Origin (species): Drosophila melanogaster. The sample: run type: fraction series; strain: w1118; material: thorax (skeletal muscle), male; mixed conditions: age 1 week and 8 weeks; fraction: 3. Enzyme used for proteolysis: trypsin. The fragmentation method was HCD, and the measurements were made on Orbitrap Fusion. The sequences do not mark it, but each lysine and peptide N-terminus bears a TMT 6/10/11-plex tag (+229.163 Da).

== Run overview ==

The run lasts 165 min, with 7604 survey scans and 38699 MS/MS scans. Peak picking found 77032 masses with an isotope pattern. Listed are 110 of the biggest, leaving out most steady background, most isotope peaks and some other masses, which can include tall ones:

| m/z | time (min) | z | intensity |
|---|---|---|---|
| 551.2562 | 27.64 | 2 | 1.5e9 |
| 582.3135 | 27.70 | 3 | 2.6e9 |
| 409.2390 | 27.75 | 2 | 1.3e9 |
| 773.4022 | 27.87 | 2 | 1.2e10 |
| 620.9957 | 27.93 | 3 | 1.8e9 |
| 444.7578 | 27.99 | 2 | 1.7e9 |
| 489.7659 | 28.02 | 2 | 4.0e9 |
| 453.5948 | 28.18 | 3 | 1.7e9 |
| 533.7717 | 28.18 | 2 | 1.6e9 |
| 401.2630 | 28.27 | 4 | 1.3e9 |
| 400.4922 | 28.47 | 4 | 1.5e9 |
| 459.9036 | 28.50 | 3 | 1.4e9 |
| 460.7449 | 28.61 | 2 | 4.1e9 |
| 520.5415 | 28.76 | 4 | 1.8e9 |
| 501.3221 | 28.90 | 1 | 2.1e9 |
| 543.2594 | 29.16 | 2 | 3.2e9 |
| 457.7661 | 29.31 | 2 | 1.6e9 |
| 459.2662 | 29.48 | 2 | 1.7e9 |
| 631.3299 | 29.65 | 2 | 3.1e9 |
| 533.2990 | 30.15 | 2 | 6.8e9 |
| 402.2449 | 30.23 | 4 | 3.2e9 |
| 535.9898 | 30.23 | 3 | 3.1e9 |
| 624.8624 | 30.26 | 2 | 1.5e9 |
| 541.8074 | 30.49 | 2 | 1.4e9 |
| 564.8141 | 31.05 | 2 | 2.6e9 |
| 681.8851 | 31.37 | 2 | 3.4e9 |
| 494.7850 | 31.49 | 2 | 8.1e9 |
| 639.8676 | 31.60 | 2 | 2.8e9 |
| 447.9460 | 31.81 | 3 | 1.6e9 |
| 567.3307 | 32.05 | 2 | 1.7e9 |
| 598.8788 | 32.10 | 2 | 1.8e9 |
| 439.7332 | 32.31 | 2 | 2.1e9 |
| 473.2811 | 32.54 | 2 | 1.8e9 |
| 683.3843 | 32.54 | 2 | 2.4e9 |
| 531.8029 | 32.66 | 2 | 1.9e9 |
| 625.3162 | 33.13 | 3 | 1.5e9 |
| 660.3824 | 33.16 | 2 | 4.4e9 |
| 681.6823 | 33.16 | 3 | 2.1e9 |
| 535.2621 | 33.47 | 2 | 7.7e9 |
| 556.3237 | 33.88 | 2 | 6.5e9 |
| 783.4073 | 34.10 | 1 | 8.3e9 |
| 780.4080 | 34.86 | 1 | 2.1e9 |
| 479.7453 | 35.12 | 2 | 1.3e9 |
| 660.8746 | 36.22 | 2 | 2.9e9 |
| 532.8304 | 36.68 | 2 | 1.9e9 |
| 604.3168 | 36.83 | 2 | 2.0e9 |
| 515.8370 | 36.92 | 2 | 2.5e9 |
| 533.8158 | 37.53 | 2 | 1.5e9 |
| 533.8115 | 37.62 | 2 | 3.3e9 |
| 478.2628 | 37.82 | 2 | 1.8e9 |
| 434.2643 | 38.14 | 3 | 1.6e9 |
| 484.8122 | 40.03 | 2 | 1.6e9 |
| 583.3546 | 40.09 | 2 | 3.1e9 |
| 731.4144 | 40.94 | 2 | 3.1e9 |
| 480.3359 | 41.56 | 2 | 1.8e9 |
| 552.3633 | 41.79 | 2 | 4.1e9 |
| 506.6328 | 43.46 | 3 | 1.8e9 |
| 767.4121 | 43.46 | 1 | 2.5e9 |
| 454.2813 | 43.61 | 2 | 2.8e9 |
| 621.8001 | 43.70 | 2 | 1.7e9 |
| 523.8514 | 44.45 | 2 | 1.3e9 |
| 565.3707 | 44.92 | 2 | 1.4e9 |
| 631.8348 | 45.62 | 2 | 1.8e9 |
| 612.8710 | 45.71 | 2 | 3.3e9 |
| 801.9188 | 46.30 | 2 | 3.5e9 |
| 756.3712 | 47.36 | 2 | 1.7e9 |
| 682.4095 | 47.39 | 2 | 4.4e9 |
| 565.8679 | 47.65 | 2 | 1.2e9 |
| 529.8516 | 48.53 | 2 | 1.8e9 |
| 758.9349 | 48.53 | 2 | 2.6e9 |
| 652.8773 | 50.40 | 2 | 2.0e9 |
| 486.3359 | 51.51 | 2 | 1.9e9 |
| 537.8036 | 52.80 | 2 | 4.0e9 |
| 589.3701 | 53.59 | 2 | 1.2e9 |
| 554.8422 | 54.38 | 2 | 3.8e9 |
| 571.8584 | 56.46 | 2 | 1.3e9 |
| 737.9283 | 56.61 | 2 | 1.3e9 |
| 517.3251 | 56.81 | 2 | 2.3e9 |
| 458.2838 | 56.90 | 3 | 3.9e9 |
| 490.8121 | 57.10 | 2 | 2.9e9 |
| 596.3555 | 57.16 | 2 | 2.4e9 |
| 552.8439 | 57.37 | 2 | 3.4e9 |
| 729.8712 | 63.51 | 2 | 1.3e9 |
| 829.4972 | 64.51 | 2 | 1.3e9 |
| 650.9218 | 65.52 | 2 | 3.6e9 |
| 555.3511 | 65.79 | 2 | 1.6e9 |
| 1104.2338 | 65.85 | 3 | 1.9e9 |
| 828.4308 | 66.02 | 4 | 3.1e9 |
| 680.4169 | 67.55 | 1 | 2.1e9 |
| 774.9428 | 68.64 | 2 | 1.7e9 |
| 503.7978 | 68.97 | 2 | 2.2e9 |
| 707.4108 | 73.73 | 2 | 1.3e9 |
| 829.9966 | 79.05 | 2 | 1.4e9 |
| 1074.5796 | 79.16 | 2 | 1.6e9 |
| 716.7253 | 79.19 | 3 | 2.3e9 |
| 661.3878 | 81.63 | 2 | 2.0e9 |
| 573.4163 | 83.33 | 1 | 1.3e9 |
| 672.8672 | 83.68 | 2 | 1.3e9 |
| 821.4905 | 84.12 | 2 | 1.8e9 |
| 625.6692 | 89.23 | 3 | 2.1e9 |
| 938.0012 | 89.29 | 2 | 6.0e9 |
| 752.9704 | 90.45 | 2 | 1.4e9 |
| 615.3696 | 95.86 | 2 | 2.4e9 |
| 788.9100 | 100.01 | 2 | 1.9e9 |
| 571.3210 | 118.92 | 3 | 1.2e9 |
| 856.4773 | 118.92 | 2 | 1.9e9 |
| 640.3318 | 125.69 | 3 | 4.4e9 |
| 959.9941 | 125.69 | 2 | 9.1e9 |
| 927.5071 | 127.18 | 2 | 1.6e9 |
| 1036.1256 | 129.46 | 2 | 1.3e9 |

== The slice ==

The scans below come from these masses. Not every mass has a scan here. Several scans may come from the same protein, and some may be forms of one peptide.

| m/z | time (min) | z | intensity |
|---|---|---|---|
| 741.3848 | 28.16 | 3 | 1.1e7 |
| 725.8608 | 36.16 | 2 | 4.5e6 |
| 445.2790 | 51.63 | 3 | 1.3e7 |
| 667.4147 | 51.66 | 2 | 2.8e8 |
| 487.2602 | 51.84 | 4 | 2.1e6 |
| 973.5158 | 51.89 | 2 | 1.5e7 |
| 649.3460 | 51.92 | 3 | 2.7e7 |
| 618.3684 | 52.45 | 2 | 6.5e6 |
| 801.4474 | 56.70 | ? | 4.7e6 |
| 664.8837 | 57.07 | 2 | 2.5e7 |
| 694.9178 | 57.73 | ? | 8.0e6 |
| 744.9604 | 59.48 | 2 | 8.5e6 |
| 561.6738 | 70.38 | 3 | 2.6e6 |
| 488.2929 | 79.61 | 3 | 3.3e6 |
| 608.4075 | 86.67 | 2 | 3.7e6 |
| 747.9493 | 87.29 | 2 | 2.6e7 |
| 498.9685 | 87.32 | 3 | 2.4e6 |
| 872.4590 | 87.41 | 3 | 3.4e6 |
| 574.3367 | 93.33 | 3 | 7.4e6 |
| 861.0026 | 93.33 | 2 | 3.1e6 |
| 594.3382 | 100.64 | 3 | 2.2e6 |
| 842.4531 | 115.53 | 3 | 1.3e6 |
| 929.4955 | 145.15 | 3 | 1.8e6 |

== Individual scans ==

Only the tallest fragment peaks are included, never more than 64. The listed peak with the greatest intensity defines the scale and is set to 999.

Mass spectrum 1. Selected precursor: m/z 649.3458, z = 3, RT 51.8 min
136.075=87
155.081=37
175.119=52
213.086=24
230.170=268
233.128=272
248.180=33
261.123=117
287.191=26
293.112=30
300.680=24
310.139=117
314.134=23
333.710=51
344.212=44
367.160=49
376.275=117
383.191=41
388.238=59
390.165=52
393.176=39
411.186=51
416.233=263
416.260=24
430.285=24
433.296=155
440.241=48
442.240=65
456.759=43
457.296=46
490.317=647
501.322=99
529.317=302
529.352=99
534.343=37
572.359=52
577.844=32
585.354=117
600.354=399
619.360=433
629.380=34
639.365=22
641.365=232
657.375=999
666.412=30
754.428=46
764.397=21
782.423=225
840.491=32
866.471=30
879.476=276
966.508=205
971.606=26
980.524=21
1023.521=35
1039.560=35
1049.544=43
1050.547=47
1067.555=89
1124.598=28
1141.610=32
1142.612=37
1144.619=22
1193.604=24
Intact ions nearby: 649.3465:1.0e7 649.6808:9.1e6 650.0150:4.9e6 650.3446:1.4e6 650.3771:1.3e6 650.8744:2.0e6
Annotation: 376.28 = y1+, 433.30 = y2+, 490.32 = y3+, 619.36 = y4+, 782.42 = y5+, 879.48 = y6+, 440.24 = y6++, 980.52 = y7+, 287.19 = b1+, 416.23 = b2+, 529.32 = b3+, 600.35 = b4+, 657.38 = b5+, 754.43 = b6+, 966.51 = b8+, 1067.56 = b9+, 639.37 = b5-H2O+, 1049.54 = b9-H2O+, 388.24 = a2+, 501.32 = a3+, 572.36 = a4+, 629.38 = a5+, 1039.56 = a9+, 155.08 = internal-GP, 213.09 = internal-PD, 233.13 = internal-PY-CO, 261.12 = internal-PY, 293.11 = internal-YE, 310.14 = internal-PPD, 314.13 = internal-PDT, 367.16 = internal-GPPD, 390.17 = internal-PYE, 411.19 = internal-PPDT, 136.08 = Imm-Y, 230.17 = intact tag, 1050.55 = b9-H2O+ isotope
Possible identities: {"GEIAGPPDTPYEGGK": "99%"}

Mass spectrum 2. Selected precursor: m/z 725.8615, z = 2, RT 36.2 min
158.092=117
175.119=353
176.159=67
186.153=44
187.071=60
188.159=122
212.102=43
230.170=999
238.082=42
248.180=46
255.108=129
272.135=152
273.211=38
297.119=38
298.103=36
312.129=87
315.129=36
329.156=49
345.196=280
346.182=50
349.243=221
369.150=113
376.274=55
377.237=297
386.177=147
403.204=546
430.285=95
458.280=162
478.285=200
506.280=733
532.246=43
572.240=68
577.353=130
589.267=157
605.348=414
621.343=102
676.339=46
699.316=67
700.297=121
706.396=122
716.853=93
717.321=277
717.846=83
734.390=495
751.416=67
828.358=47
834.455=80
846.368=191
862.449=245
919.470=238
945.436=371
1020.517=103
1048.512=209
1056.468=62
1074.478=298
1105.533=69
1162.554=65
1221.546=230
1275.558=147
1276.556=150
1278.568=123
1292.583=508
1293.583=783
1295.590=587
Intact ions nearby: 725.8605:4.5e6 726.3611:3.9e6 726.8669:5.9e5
Annotation: 175.12 = y1+, 346.18 = y3+, 403.20 = y4+, 532.25 = y5+, 589.27 = y6+, 717.32 = y7+, 846.37 = y8+, 945.44 = y9+, 1074.48 = y10+, 377.24 = b1+, 506.28 = b2+, 605.35 = b3+, 734.39 = b4+, 862.45 = b5+, 919.47 = b6+, 1048.51 = b7+, 1105.53 = b8+, 1162.55 = b9+, 158.09 = y1-NH3+, 272.14 = y2-NH3+, 329.16 = y3-NH3+, 386.18 = y4-NH3+, 572.24 = y6-NH3+, 699.32 = y7-H2O+, 700.30 = y7-NH3+, 828.36 = y8-H2O+, 1056.47 = y10-H2O+, 349.24 = a1+, 478.29 = a2+, 577.35 = a3+, 706.40 = a4+, 834.46 = a5+, 1020.52 = a7+, 716.85 = p-H2O++, 187.07 = internal-GE, 297.12 = internal-EQG-H2O, 315.13 = internal-EQG, 230.17 = intact tag
Possible identities: {"FEVEQGEGGNR": "99%"}

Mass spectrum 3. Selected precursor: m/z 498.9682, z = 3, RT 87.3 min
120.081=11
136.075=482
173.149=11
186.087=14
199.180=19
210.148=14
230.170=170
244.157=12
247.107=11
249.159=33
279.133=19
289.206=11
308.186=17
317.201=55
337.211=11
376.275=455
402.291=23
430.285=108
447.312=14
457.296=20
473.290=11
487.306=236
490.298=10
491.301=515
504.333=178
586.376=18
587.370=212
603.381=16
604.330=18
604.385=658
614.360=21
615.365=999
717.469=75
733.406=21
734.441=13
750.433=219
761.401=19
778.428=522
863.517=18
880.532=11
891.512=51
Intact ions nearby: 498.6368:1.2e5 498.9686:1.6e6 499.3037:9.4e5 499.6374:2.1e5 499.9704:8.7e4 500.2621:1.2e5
Annotation: 376.28 = y1+, 491.30 = y2+, 604.39 = y3+, 717.47 = y4+, 880.53 = y5+, 317.20 = b1+, 430.29 = b2+, 487.31 = b3+, 615.37 = b4+, 778.43 = b5+, 891.51 = b6+, 473.29 = y2-H2O+, 586.38 = y3-H2O+, 761.40 = b5-NH3+, 289.21 = a1+, 402.29 = a2+, 587.37 = a4+, 750.43 = a5+, 863.52 = a6+, 186.09 = internal-GQ, 136.08 = Imm-Y, 230.17 = intact tag
Possible identities: {"SLGQYILDK": "99%"}

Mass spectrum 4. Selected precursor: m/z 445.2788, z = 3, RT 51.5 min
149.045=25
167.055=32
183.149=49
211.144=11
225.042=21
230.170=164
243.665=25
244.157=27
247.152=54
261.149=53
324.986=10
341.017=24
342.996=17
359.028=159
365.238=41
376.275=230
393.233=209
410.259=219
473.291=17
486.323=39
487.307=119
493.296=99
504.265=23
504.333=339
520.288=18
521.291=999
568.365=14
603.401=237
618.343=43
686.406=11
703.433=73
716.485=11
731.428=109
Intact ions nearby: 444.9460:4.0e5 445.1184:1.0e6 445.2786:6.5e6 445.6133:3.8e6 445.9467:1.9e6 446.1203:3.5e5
Annotation: 376.28 = y1+, 504.33 = y2+, 603.40 = y3+, 716.49 = y4+, 393.23 = b1+, 521.29 = b2+, 618.34 = b3+, 731.43 = b4+, 486.32 = y2-H2O+, 487.31 = y2-NH3+, 244.16 = y2-NH3++, 504.27 = b2-NH3+, 365.24 = a1+, 493.30 = a2+, 703.43 = a4+, 183.15 = internal-PL-CO, 211.14 = internal-PL, 230.17 = intact tag
Possible identities: {"YQPLVQK": "99%"}

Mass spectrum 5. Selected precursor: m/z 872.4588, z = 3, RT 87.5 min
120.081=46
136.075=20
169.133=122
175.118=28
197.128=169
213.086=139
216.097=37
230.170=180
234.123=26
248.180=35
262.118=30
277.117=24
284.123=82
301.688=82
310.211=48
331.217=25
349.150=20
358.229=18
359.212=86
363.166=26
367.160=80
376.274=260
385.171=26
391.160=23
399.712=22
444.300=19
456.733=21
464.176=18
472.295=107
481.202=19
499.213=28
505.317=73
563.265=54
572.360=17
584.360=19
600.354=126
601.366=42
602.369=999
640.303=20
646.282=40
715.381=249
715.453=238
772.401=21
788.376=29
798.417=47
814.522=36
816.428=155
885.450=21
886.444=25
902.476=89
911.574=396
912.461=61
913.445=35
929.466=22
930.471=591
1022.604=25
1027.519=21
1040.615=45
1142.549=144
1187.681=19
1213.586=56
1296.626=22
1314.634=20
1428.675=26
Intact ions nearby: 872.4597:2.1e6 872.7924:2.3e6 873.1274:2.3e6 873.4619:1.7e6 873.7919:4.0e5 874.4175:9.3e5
Annotation: 376.27 = y1+, 505.32 = y2+, 602.37 = y3+, 301.69 = y3++, 715.45 = y4+, 358.23 = y4++, 814.52 = y5+, 911.57 = y6+, 1040.62 = y7+, 1187.68 = y8+, 359.21 = b1+, 472.30 = b2+, 600.35 = b3+, 715.38 = b4+, 816.43 = b5+, 930.47 = b6+, 1027.52 = b7+, 1142.55 = b8+, 1213.59 = b9+, 1314.63 = b10+, 1428.68 = b11+, 584.36 = y3-H2O+, 1022.60 = y7-H2O+, 798.42 = b5-H2O+, 912.46 = b6-H2O+, 913.45 = b6-NH3+, 1296.63 = b10-H2O+, 331.22 = a1+, 444.30 = a2+, 572.36 = a3+, 902.48 = a6+, 169.13 = internal-PV-CO, 197.13 = internal-PV, 213.09 = internal-PD, 216.10 = internal-TN, 234.12 = internal-NF-CO, 262.12 = internal-NF, 277.12 = internal-FE, 284.12 = internal-PDA, 310.21 = internal-PVL, 363.17 = internal-TNF, 385.17 = internal-PDAT, 391.16 = internal-NFE, 499.21 = internal-PDATN, 646.28 = internal-PDATNF, 120.08 = Imm-F, 230.17 = intact tag
Possible identities: {"EIQDTNPDATNFEPVLPEK": "99%"}

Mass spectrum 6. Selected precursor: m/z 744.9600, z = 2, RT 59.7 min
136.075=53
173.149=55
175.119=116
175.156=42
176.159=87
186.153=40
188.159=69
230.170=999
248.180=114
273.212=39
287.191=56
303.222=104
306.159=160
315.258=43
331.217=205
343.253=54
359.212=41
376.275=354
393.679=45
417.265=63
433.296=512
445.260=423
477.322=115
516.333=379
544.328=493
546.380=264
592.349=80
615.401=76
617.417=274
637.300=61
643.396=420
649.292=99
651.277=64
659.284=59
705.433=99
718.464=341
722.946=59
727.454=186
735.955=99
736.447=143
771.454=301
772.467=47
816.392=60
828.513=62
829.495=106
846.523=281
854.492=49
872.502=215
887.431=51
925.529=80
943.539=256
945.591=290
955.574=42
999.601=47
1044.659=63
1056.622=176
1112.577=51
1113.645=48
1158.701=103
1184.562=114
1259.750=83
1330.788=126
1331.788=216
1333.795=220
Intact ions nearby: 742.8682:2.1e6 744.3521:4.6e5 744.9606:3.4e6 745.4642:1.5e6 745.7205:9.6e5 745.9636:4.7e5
Annotation: 376.28 = y1+, 433.30 = y2+, 546.38 = y3+, 617.42 = y4+, 718.46 = y5+, 846.52 = y6+, 945.59 = y7+, 1044.66 = y8+, 1158.70 = y9+, 331.22 = b1+, 445.26 = b2+, 544.33 = b3+, 643.40 = b4+, 771.45 = b5+, 872.50 = b6+, 943.54 = b7+, 1056.62 = b8+, 1113.65 = b9+, 828.51 = y6-H2O+, 829.50 = y6-NH3+, 854.49 = b6-H2O+, 925.53 = b7-H2O+, 303.22 = a1+, 417.27 = a2+, 516.33 = a3+, 615.40 = a4+, 735.96 = p-H2O++, 736.45 = p-NH3++, 230.17 = intact tag
Possible identities: {"TNVVQTAIGK": "99%"}

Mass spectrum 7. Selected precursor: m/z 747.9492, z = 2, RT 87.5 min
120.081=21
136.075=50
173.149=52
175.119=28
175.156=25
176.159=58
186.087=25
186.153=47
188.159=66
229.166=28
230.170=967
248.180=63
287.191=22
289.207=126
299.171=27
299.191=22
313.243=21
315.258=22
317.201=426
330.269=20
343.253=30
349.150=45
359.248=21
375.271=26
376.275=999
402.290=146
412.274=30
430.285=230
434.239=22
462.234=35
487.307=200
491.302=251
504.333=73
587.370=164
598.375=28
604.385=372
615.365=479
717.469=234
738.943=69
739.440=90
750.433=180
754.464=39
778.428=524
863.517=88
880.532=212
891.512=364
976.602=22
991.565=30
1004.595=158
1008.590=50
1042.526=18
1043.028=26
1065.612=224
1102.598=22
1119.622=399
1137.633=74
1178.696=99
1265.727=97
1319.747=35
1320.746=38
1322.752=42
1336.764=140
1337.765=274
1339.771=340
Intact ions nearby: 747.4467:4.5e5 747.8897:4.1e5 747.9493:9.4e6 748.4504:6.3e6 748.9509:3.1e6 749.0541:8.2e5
The same neutral mass as scan 3, at another charge and at about the same time. Recurring here: that scan's b4+, b5+, b6+, y1+, y2+, y3+, y4+ and y5+.
Annotation: 376.28 = y1+, 491.30 = y2+, 604.39 = y3+, 717.47 = y4+, 880.53 = y5+, 1008.59 = y6+, 1065.61 = y7+, 1178.70 = y8+, 317.20 = b1+, 430.29 = b2+, 487.31 = b3+, 615.37 = b4+, 778.43 = b5+, 891.51 = b6+, 1004.60 = b7+, 1119.62 = b8+, 359.25 = y1-NH3+, 991.57 = y6-NH3+, 412.27 = b2-H2O+, 1102.60 = b8-NH3+, 289.21 = a1+, 402.29 = a2+, 587.37 = a4+, 750.43 = a5+, 863.52 = a6+, 976.60 = a7+, 738.94 = p-H2O++, 739.44 = p-NH3++, 186.09 = internal-GQ, 299.17 = internal-LGQ, 349.15 = internal-GQY, 462.23 = internal-LGQY, 136.08 = Imm-Y, 230.17 = intact tag
Possible identities: {"SLGQYILDK": "99%"}

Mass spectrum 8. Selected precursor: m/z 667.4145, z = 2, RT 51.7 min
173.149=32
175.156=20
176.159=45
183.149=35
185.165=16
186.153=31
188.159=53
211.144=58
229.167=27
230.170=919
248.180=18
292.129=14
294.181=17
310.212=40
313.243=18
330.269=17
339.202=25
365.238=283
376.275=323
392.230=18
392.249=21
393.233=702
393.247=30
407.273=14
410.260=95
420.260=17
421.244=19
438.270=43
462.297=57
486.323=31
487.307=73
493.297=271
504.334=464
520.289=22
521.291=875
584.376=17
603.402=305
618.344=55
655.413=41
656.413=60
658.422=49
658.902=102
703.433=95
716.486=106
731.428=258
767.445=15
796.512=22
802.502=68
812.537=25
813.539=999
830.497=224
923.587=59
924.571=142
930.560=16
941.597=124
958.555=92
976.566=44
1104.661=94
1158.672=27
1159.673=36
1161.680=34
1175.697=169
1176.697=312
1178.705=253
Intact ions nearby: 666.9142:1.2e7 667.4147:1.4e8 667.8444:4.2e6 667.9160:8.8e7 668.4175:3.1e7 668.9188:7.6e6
Same neutral mass as scan 4, in a different charge state and at about the same time. Recurring here: that scan's b1+, b2+, b3+, b4+, y1+, y2+, y3+ and y4+.
Annotation: 376.28 = y1+, 504.33 = y2+, 603.40 = y3+, 716.49 = y4+, 813.54 = y5+, 407.27 = y5++, 941.60 = y6+, 393.23 = b1+, 521.29 = b2+, 618.34 = b3+, 731.43 = b4+, 830.50 = b5+, 958.56 = b6+, 486.32 = y2-H2O+, 487.31 = y2-NH3+, 796.51 = y5-NH3+, 924.57 = y6-NH3+, 365.24 = a1+, 493.30 = a2+, 703.43 = a4+, 802.50 = a5+, 930.56 = a6+, 658.90 = p-NH3++, 183.15 = internal-PL-CO, 211.14 = internal-PL, 310.21 = internal-PLV, 339.20 = internal-QPL, 438.27 = internal-QPLV, 230.17 = intact tag
Possible identities: {"YQPLVQK": "99%"}

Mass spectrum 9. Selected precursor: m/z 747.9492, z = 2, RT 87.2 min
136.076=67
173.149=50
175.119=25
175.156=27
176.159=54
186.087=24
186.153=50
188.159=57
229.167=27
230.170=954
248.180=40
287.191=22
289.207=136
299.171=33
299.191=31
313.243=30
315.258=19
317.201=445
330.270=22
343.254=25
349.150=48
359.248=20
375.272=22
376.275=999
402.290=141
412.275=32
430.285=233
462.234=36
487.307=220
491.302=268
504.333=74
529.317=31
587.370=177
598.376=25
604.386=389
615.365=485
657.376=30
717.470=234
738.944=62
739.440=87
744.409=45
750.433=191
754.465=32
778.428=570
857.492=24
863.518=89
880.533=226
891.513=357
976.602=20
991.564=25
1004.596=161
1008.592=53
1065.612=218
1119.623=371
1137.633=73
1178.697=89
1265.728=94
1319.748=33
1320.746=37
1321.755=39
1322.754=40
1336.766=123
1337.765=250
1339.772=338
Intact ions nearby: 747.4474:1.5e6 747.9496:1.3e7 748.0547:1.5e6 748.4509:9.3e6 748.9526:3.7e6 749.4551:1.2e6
The same precursor as scan 7 and at about the same time. Shared peaks include that scan's y1+, y2+, y3+, y4+, y5+, y6+, y7+ and y8+.
Annotation: 376.28 = y1+, 491.30 = y2+, 604.39 = y3+, 717.47 = y4+, 880.53 = y5+, 1008.59 = y6+, 1065.61 = y7+, 1178.70 = y8+, 317.20 = b1+, 430.29 = b2+, 487.31 = b3+, 615.37 = b4+, 778.43 = b5+, 891.51 = b6+, 1004.60 = b7+, 1119.62 = b8+, 359.25 = y1-NH3+, 991.56 = y6-NH3+, 412.28 = b2-H2O+, 289.21 = a1+, 402.29 = a2+, 587.37 = a4+, 750.43 = a5+, 863.52 = a6+, 976.60 = a7+, 738.94 = p-H2O++, 739.44 = p-NH3++, 186.09 = internal-GQ, 299.17 = internal-LGQ, 349.15 = internal-GQY, 462.23 = internal-LGQY, 136.08 = Imm-Y, 230.17 = intact tag
Possible identities: {"SLGQYILDK": "99%"}

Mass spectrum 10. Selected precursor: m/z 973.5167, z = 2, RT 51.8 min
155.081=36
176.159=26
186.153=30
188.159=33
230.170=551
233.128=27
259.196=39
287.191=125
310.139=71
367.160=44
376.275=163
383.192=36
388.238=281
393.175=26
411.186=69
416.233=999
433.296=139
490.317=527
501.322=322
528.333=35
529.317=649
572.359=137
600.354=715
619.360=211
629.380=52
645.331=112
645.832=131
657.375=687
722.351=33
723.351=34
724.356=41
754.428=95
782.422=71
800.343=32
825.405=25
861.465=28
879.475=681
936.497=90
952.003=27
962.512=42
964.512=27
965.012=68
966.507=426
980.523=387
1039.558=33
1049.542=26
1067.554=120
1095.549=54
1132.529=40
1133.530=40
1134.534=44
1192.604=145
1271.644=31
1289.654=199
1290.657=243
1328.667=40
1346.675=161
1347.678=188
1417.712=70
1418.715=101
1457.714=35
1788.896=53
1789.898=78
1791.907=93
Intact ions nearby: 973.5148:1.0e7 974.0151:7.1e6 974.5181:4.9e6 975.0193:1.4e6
The same neutral mass as scan 1, in a different charge state and at about the same time. Shared peaks include scan 1's b9+, y1+, y2+, y3+, y4+, y5+, y6+ and y7+.
Annotation: 376.28 = y1+, 433.30 = y2+, 490.32 = y3+, 619.36 = y4+, 782.42 = y5+, 879.48 = y6+, 980.52 = y7+, 1095.55 = y8+, 1192.60 = y9+, 1289.65 = y10+, 645.33 = y10++, 1346.68 = y11+, 1417.71 = y12+, 287.19 = b1+, 416.23 = b2+, 529.32 = b3+, 600.35 = b4+, 657.38 = b5+, 754.43 = b6+, 966.51 = b8+, 1067.55 = b9+, 861.47 = y6-H2O+, 962.51 = y7-H2O+, 1271.64 = y10-H2O+, 1328.67 = y11-H2O+, 1049.54 = b9-H2O+, 259.20 = a1+, 388.24 = a2+, 501.32 = a3+, 572.36 = a4+, 629.38 = a5+, 1039.56 = a9+, 964.51 = p-H2O++, 155.08 = internal-GP, 310.14 = internal-PPD, 367.16 = internal-GPPD, 411.19 = internal-PPDT, 230.17 = intact tag, 645.83 = y10++ isotope, 1290.66 = y10+ isotope, 1347.68 = y11+ isotope, 1418.72 = y12+ isotope
Possible identities: {"GEIAGPPDTPYEGGK": "99%"}

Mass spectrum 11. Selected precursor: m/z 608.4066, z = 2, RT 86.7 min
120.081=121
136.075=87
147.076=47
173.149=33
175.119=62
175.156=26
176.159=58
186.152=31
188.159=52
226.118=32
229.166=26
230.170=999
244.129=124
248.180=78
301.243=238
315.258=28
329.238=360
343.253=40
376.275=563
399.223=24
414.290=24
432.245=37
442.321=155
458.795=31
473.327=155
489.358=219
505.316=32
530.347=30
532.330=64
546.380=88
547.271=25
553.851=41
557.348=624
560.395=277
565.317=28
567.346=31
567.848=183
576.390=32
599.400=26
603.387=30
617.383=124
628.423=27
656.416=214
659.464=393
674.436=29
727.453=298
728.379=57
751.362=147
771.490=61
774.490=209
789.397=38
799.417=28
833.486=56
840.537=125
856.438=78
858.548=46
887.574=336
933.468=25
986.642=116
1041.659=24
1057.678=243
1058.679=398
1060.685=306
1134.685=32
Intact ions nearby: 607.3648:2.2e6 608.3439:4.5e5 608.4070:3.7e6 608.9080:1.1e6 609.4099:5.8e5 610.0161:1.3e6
Annotation: 376.28 = y1+, 489.36 = y2+, 560.40 = y3+, 659.46 = y4+, 774.49 = y5+, 887.57 = y6+, 329.24 = b1+, 442.32 = b2+, 557.35 = b3+, 656.42 = b4+, 727.45 = b5+, 840.54 = b6+, 301.24 = a1+, 628.42 = a4+, 599.40 = p-H2O++, 399.22 = internal-LDVA, 230.17 = intact tag
Possible identities: {"VLDVALK": "99%"}

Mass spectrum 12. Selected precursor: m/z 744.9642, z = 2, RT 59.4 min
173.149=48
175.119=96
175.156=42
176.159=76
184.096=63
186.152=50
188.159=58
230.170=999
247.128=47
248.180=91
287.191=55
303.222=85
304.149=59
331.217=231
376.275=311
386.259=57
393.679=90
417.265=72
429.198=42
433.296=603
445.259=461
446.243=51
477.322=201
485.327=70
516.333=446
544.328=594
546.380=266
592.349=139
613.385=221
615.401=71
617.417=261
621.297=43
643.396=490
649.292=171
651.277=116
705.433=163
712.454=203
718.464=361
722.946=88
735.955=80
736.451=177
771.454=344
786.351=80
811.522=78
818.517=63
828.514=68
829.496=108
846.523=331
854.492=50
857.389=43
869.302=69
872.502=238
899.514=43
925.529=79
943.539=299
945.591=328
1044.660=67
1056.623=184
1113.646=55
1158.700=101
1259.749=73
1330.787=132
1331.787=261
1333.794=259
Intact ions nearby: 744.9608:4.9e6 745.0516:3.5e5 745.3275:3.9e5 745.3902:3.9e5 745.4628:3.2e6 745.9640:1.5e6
The same precursor as scan 6 and at about the same time. Shared peaks include scan 6's y2+, y3+, y4+, y5+, y6+, y7+, y8+ and y9+.
Annotation: 376.28 = y1+, 433.30 = y2+, 546.38 = y3+, 617.42 = y4+, 718.46 = y5+, 846.52 = y6+, 945.59 = y7+, 1044.66 = y8+, 1158.70 = y9+, 331.22 = b1+, 445.26 = b2+, 544.33 = b3+, 643.40 = b4+, 771.45 = b5+, 872.50 = b6+, 943.54 = b7+, 1056.62 = b8+, 1113.65 = b9+, 828.51 = y6-H2O+, 829.50 = y6-NH3+, 854.49 = b6-H2O+, 925.53 = b7-H2O+, 303.22 = a1+, 417.27 = a2+, 516.33 = a3+, 615.40 = a4+, 735.96 = p-H2O++, 736.45 = p-NH3++, 230.17 = intact tag
Possible identities: {"TNVVQTAIGK": "90%"}

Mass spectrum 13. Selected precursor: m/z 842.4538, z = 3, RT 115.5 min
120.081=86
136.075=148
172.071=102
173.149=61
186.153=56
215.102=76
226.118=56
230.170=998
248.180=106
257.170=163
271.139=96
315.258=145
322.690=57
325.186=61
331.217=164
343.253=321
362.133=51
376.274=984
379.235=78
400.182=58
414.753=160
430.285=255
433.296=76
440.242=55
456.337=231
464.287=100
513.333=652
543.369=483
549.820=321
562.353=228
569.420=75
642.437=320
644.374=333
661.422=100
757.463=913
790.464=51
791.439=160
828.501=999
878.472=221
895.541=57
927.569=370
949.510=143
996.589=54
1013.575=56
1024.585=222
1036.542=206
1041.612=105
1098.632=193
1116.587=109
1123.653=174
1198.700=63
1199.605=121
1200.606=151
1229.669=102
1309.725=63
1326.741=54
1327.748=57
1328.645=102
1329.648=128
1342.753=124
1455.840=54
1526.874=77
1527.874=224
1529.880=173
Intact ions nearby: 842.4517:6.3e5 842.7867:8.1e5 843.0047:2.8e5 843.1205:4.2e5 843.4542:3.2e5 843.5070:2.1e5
Annotation: 376.27 = y1+, 513.33 = y2+, 257.17 = y2++, 644.37 = y3+, 322.69 = y3++, 791.44 = y4+, 878.47 = y5+, 949.51 = y6+, 1036.54 = y7+, 1199.61 = y8+, 1328.65 = y9+, 331.22 = b1+, 430.29 = b2+, 543.37 = b3+, 642.44 = b4+, 757.46 = b5+, 828.50 = b6+, 927.57 = b7+, 1041.61 = b8+, 1098.63 = b9+, 1326.74 = b11+, 1024.59 = b8-NH3+, 1309.73 = b11-NH3+, 172.07 = internal-NG, 215.10 = internal-VD, 271.14 = internal-VNG, 400.18 = internal-DAVN, 120.08 = Imm-F, 136.08 = Imm-Y, 230.17 = intact tag, 1200.61 = y8+ isotope, 1327.75 = b11+ isotope, 1329.65 = y9+ isotope
Possible identities: {"TVLVDAVNGVEYSASFMHK": "99%"}

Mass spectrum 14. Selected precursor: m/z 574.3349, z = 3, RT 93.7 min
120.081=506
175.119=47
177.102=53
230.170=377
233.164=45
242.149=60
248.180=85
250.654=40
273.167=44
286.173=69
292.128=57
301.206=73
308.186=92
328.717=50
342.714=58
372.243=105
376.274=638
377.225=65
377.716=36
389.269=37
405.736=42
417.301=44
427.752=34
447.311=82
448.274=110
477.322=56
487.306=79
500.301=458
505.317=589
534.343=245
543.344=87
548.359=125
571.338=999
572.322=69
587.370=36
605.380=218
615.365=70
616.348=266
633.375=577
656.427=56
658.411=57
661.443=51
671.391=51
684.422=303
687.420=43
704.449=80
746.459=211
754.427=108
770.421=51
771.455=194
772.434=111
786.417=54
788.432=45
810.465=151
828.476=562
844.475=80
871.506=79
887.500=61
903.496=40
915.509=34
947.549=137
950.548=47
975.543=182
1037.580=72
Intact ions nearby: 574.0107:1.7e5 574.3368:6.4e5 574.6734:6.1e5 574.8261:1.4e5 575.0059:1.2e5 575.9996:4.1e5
Annotation: 376.27 = y1+, 505.32 = y2+, 633.38 = y3+, 746.46 = y4+, 950.55 = y6+, 1037.58 = y7+, 301.21 = b1+, 372.24 = b2+, 500.30 = b3+, 571.34 = b4+, 684.42 = b5+, 771.46 = b6+, 828.48 = b7+, 975.54 = b8+, 487.31 = y2-H2O+, 615.37 = y3-H2O+, 616.35 = y3-NH3+, 308.19 = y3-H2O++, 754.43 = b6-NH3+, 810.47 = b7-H2O+, 543.34 = a4+, 656.43 = a5+, 947.55 = a8+, 242.15 = internal-LQ, 292.13 = internal-SGF, 120.08 = Imm-F, 230.17 = intact tag
Possible identities: {"AAQAISGFLQEK": "99%"}

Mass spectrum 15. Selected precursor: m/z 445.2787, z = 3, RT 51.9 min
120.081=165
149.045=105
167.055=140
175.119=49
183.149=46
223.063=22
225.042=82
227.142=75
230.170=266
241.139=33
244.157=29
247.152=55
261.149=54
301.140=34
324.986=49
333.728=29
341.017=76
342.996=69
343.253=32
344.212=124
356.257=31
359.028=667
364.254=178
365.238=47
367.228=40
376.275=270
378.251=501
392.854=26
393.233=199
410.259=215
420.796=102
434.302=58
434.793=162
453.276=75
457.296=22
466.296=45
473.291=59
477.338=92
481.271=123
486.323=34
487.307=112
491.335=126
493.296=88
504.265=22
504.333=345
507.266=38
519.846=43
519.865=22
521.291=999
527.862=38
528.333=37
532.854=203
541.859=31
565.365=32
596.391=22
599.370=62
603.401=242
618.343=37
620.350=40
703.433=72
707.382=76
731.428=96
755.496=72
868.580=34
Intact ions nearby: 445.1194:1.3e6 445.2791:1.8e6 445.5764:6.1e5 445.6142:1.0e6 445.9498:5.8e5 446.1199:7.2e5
Same neutral mass as scan 8, at another charge and at about the same time. Recurring here: scan 8's b1+, b2+, b3+, b4+, y1+, y2+ and y3+.
Annotation: 376.28 = y1+, 504.33 = y2+, 603.40 = y3+, 393.23 = b1+, 521.29 = b2+, 618.34 = b3+, 731.43 = b4+, 486.32 = y2-H2O+, 487.31 = y2-NH3+, 244.16 = y2-NH3++, 504.27 = b2-NH3+, 365.24 = a1+, 493.30 = a2+, 703.43 = a4+, 230.17 = intact tag
Possible identities: {"YQPLVQK": "99%"}

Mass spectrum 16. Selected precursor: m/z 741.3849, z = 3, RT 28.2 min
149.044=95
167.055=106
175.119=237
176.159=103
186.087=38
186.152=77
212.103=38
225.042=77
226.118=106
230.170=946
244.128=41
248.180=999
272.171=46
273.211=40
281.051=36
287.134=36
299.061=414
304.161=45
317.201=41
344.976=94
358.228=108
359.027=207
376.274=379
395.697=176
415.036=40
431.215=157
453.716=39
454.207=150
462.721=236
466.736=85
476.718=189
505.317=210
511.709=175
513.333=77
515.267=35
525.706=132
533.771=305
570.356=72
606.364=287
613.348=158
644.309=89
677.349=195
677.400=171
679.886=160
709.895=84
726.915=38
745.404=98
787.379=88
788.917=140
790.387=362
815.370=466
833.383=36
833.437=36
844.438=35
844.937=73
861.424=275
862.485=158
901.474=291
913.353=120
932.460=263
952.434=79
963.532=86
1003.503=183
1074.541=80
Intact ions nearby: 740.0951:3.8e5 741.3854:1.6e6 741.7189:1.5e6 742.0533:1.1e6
Annotation: 376.27 = y1+, 505.32 = y2+, 606.36 = y3+, 677.40 = y4+, 862.49 = y6+, 963.53 = y7+, 358.23 = b1+, 790.39 = b7+, 861.42 = b8+, 932.46 = b9+, 1003.50 = b10+, 1074.54 = b11+, 515.27 = b3-NH3+, 186.09 = internal-GGA, 287.13 = internal-GQT, 230.17 = intact tag
Possible identities: {"QSSSGGGAAAAGQTGQATEK": "99%"}

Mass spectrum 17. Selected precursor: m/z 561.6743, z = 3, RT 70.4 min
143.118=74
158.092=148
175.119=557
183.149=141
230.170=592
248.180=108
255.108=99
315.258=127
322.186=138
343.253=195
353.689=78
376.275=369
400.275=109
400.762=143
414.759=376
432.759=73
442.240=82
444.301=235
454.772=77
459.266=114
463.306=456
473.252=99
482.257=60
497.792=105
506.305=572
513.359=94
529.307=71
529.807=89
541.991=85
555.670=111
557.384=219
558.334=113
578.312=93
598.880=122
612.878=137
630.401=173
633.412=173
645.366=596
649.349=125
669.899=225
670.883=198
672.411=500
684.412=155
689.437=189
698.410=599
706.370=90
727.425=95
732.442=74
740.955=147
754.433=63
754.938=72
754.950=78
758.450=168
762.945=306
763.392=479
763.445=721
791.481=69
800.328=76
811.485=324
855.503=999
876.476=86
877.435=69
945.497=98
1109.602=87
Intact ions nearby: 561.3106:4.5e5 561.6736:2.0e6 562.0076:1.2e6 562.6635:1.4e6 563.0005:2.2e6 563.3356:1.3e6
Annotation: 175.12 = y1+, 459.27 = y4+, 558.33 = y5+, 645.37 = y6+, 758.45 = y7+, 855.50 = y8+, 506.31 = y9++, 670.88 = y12++, 343.25 = b1+, 444.30 = b2+, 557.38 = b3+, 672.41 = b4+, 414.76 = b5++, 612.88 = b9++, 669.90 = b10++, 698.41 = b11++, 754.95 = b12++, 158.09 = y1-NH3+, 442.24 = y4-NH3+, 497.79 = y9-NH3++, 1109.60 = y10-NH3+, 811.49 = b5-NH3+, 454.77 = b6-NH3++, 315.26 = a1+, 555.67 = p-H2O+++, 230.17 = intact tag
Possible identities: {"LTLDRPISVNGIR": "99%"}

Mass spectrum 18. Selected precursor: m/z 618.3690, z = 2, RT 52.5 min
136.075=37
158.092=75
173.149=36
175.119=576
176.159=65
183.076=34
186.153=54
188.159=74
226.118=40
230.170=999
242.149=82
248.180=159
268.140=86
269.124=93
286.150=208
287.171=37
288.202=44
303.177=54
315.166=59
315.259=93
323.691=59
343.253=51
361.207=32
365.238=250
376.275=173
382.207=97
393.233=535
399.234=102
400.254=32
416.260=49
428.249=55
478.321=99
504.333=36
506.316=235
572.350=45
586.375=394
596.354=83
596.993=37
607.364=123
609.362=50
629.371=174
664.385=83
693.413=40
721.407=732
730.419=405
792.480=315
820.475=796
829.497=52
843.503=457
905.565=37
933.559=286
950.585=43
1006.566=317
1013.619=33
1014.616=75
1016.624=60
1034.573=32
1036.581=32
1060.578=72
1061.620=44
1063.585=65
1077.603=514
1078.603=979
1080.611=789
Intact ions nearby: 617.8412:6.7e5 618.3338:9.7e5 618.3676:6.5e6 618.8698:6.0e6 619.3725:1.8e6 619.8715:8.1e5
Annotation: 175.12 = y1+, 303.18 = y2+, 416.26 = y3+, 572.35 = y5+, 629.37 = y6+, 730.42 = y7+, 843.50 = y8+, 393.23 = b1+, 506.32 = b2+, 607.36 = b3+, 664.39 = b4+, 721.41 = b5+, 820.48 = b6+, 933.56 = b7+, 1061.62 = b8+, 158.09 = y1-NH3+, 286.15 = y2-NH3+, 399.23 = y3-NH3+, 365.24 = a1+, 478.32 = a2+, 693.41 = a5+, 792.48 = a6+, 905.57 = a7+, 609.36 = p-H2O++, 242.15 = internal-LQ, 315.17 = internal-TGGV, 136.08 = Imm-Y, 230.17 = intact tag
Possible identities: {"YITGGVLQR": "99%"}

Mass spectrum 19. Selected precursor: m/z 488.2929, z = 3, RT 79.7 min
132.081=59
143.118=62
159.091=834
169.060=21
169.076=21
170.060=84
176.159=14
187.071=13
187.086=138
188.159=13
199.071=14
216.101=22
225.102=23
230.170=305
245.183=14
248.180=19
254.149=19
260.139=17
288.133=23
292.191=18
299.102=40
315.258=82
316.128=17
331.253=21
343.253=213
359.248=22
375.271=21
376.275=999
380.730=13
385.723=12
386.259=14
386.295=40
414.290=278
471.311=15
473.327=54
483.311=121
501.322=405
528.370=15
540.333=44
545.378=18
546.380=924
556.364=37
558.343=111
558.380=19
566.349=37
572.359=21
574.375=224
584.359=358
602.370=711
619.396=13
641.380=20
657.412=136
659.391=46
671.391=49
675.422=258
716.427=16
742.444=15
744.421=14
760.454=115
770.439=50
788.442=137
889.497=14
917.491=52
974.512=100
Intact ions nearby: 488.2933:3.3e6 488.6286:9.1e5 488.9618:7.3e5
Annotation: 376.28 = y1+, 245.18 = y2++, 546.38 = y3+, 675.42 = y4+, 343.25 = b1+, 414.29 = b2+, 501.32 = b3+, 602.37 = b4+, 788.44 = b5+, 917.49 = b6+, 974.51 = b7+, 359.25 = y1-NH3+, 528.37 = y3-H2O+, 657.41 = y4-H2O+, 483.31 = b3-H2O+, 584.36 = b4-H2O+, 770.44 = b5-H2O+, 315.26 = a1+, 386.30 = a2+, 473.33 = a3+, 574.38 = a4+, 760.45 = a5+, 889.50 = a6+, 169.06 = internal-EG-H2O, 187.07 = internal-EG, 260.14 = internal-TW-CO, 288.13 = internal-TW, 316.13 = internal-WE, 159.09 = Imm-W, 230.17 = intact tag
Possible identities: {"LASTWEGIK": "99%"}

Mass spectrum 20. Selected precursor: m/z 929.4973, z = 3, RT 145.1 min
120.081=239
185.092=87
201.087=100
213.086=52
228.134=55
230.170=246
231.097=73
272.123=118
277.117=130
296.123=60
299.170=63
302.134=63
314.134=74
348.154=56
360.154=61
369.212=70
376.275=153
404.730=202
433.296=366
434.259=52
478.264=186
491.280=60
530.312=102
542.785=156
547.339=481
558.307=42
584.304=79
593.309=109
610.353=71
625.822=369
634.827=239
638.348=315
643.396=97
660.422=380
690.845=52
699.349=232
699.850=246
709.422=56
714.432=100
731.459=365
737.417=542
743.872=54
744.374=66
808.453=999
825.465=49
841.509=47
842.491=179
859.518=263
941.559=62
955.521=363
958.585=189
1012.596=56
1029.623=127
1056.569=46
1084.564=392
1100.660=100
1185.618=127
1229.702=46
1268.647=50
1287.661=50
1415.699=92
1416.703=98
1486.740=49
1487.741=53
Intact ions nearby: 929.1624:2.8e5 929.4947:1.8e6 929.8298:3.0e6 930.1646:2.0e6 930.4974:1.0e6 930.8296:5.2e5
Annotation: 376.28 = y1+, 433.30 = y2+, 547.34 = y3+, 660.42 = y4+, 731.46 = y5+, 859.52 = y6+, 958.59 = y7+, 1029.62 = y8+, 1100.66 = y9+, 1229.70 = y10+, 434.26 = b2+, 491.28 = b3+, 638.35 = b4+, 737.42 = b5+, 808.45 = b6+, 955.52 = b7+, 1084.56 = b8+, 1185.62 = b9+, 1415.70 = b11+, 1486.74 = b12+, 530.31 = y3-NH3+, 643.40 = y4-NH3+, 714.43 = y5-NH3+, 842.49 = y6-NH3+, 941.56 = y7-NH3+, 1012.60 = y8-NH3+, 1268.65 = b10-H2O+, 610.35 = a4+, 709.42 = a5+, 1056.57 = a8+, 201.09 = internal-EA, 213.09 = internal-ET-H2O, 228.13 = internal-VQ, 231.10 = internal-ET, 272.12 = internal-EAA, 277.12 = internal-FE, 299.17 = internal-AVQ, 302.13 = internal-TEA, 348.15 = internal-AFE, 120.08 = Imm-F, 230.17 = intact tag, 1416.70 = b11+ isotope, 1487.74 = b12+ isotope
Possible identities: {"GFGFVAFETTEAAEAAVQALNGK": "99%"}

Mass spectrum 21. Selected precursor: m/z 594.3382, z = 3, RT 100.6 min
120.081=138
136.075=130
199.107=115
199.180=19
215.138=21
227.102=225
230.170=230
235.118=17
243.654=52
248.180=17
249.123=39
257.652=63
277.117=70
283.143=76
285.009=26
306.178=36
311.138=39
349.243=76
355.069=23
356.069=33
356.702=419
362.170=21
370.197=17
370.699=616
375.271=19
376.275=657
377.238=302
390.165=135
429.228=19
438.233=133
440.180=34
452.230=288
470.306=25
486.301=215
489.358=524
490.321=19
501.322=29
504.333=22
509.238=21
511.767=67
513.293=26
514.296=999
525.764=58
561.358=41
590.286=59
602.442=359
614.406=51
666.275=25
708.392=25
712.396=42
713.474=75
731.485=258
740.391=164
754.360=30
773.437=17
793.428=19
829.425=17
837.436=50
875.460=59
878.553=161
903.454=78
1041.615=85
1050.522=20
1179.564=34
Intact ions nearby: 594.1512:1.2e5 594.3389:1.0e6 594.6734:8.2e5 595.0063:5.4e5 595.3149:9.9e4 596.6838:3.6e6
Annotation: 376.28 = y1+, 489.36 = y2+, 602.44 = y3+, 731.49 = y4+, 878.55 = y5+, 1041.62 = y6+, 377.24 = b1+, 514.30 = b2+, 257.65 = b2++, 306.18 = b3++, 740.39 = b4+, 370.70 = b4++, 903.45 = b5+, 452.23 = b5++, 1050.52 = b6+, 525.76 = b6++, 1179.56 = b7+, 590.29 = b7++, 713.47 = y4-H2O+, 349.24 = a1+, 486.30 = a2+, 712.40 = a4+, 875.46 = a5+, 199.11 = internal-PE-CO, 227.10 = internal-PE, 235.12 = internal-HP, 249.12 = internal-FE-CO, 277.12 = internal-FE, 283.14 = internal-YF-CO, 311.14 = internal-YF, 390.17 = internal-PEY, 440.18 = internal-EYF, 666.28 = internal-PEYFE, 120.08 = Imm-F, 136.08 = Imm-Y, 230.17 = intact tag
Possible identities: {"FHPEYFELIK": "99%"}

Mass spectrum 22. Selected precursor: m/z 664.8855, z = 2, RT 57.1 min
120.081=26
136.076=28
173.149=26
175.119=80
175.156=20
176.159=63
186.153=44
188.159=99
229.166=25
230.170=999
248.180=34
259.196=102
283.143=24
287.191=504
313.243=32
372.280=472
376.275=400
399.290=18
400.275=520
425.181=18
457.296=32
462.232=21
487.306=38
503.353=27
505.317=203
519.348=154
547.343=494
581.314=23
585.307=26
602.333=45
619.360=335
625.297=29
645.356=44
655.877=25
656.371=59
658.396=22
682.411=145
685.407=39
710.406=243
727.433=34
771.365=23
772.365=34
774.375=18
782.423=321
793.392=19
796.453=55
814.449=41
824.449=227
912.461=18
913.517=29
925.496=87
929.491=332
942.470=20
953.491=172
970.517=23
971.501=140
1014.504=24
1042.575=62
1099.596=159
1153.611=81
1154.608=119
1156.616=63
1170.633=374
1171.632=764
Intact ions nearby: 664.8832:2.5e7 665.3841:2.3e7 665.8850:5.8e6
Annotation: 376.28 = y1+, 505.32 = y2+, 619.36 = y3+, 782.42 = y4+, 929.49 = y5+, 1042.58 = y6+, 287.19 = b1+, 400.28 = b2+, 547.34 = b3+, 710.41 = b4+, 824.45 = b5+, 953.49 = b6+, 487.31 = y2-H2O+, 602.33 = y3-NH3+, 912.46 = y5-NH3+, 259.20 = a1+, 372.28 = a2+, 519.35 = a3+, 682.41 = a4+, 796.45 = a5+, 925.50 = a6+, 655.88 = p-H2O++, 656.37 = p-NH3++, 425.18 = internal-FYN, 120.08 = Imm-F, 136.08 = Imm-Y, 230.17 = intact tag
Possible identities: {"GIFYNEK": "99%"}

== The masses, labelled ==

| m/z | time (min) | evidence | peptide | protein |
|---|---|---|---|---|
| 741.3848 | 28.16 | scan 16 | QSSSGGGAAAAGQTGQATEK | HUWE1 |
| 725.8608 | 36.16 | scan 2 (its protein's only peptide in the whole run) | FEVEQGEGGNR | Ac76E (rests on one peptide) |
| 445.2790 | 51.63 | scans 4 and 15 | YQPLVQK | Taldo |
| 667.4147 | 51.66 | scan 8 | YQPLVQK | Taldo |
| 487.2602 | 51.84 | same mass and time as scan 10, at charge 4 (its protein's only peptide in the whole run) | GEIAGPPDTPYEGGK | Ubc4 (rests on one peptide) |
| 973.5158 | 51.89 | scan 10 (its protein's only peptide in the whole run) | GEIAGPPDTPYEGGK | Ubc4 (rests on one peptide) |
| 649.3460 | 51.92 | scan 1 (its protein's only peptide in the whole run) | GEIAGPPDTPYEGGK | Ubc4 (rests on one peptide) |
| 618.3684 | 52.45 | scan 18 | YITGGVLQR | sp3 |
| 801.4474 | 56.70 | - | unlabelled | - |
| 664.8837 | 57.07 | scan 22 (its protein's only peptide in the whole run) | GIFYNEK | Cyp6a8 (rests on one peptide) |
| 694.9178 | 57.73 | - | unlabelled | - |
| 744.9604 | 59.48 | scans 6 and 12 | TNVVQTAIGK | sp3 |
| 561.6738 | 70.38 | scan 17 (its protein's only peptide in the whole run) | LTLDRPISVNGIR | IP13792p (Q9I7I6) (rests on one peptide) |
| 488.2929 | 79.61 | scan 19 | LASTWEGIK | Taldo |
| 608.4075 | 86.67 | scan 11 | VLDVALK | HUWE1 |
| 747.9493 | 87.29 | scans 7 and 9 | SLGQYILDK | Luciferin 4-monooxygenase (Q9VCC6) |
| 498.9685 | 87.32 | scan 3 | SLGQYILDK | Luciferin 4-monooxygenase (Q9VCC6) |
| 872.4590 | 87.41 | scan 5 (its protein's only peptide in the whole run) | EIQDTNPDATNFEPVLPEK | Uncharacterized protein, isoform B (A8JV07) (rests on one peptide) |
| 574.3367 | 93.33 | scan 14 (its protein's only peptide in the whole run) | AAQAISGFLQEK | eIF2Bdelta (rests on one peptide) |
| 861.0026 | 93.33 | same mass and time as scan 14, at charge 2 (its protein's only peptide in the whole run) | AAQAISGFLQEK | eIF2Bdelta (rests on one peptide) |
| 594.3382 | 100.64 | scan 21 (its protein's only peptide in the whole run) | FHPEYFELIK | polybromo-RA (rests on one peptide) |
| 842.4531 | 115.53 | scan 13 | TVLVDAVNGVEYSASFMHK | Luciferin 4-monooxygenase (Q9VCC6) |
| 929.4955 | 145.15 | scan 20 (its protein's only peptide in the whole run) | GFGFVAFETTEAAEAAVQALNGK | pAbp (rests on one peptide) |

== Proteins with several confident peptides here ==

- Scans 3, 7, 9 and 13: 2 peptides of Luciferin 4-monooxygenase (Dmel\CG6178, Q9VCC6). These scans cover residues 26-34 and 42-60 of its 544 residues.
- Scans 4, 8, 15 and 19: 2 peptides of Probable transaldolase (Taldo, Q9W1G0). These scans cover residues 58-64 and 143-151 of its 331 residues.
- Scans 6, 12 and 18: 2 peptides of Spermathreecae, isoform F (sp3, Q0KI33). These scans cover residues 463-472 and 825-833 of its 1142 residues.
- Scans 11 and 16: 2 peptides of HECT-type E3 ubiquitin transferase (HUWE1, X2JF73). These scans cover residues 1015-1021 and 2218-2237 of its 5151 residues.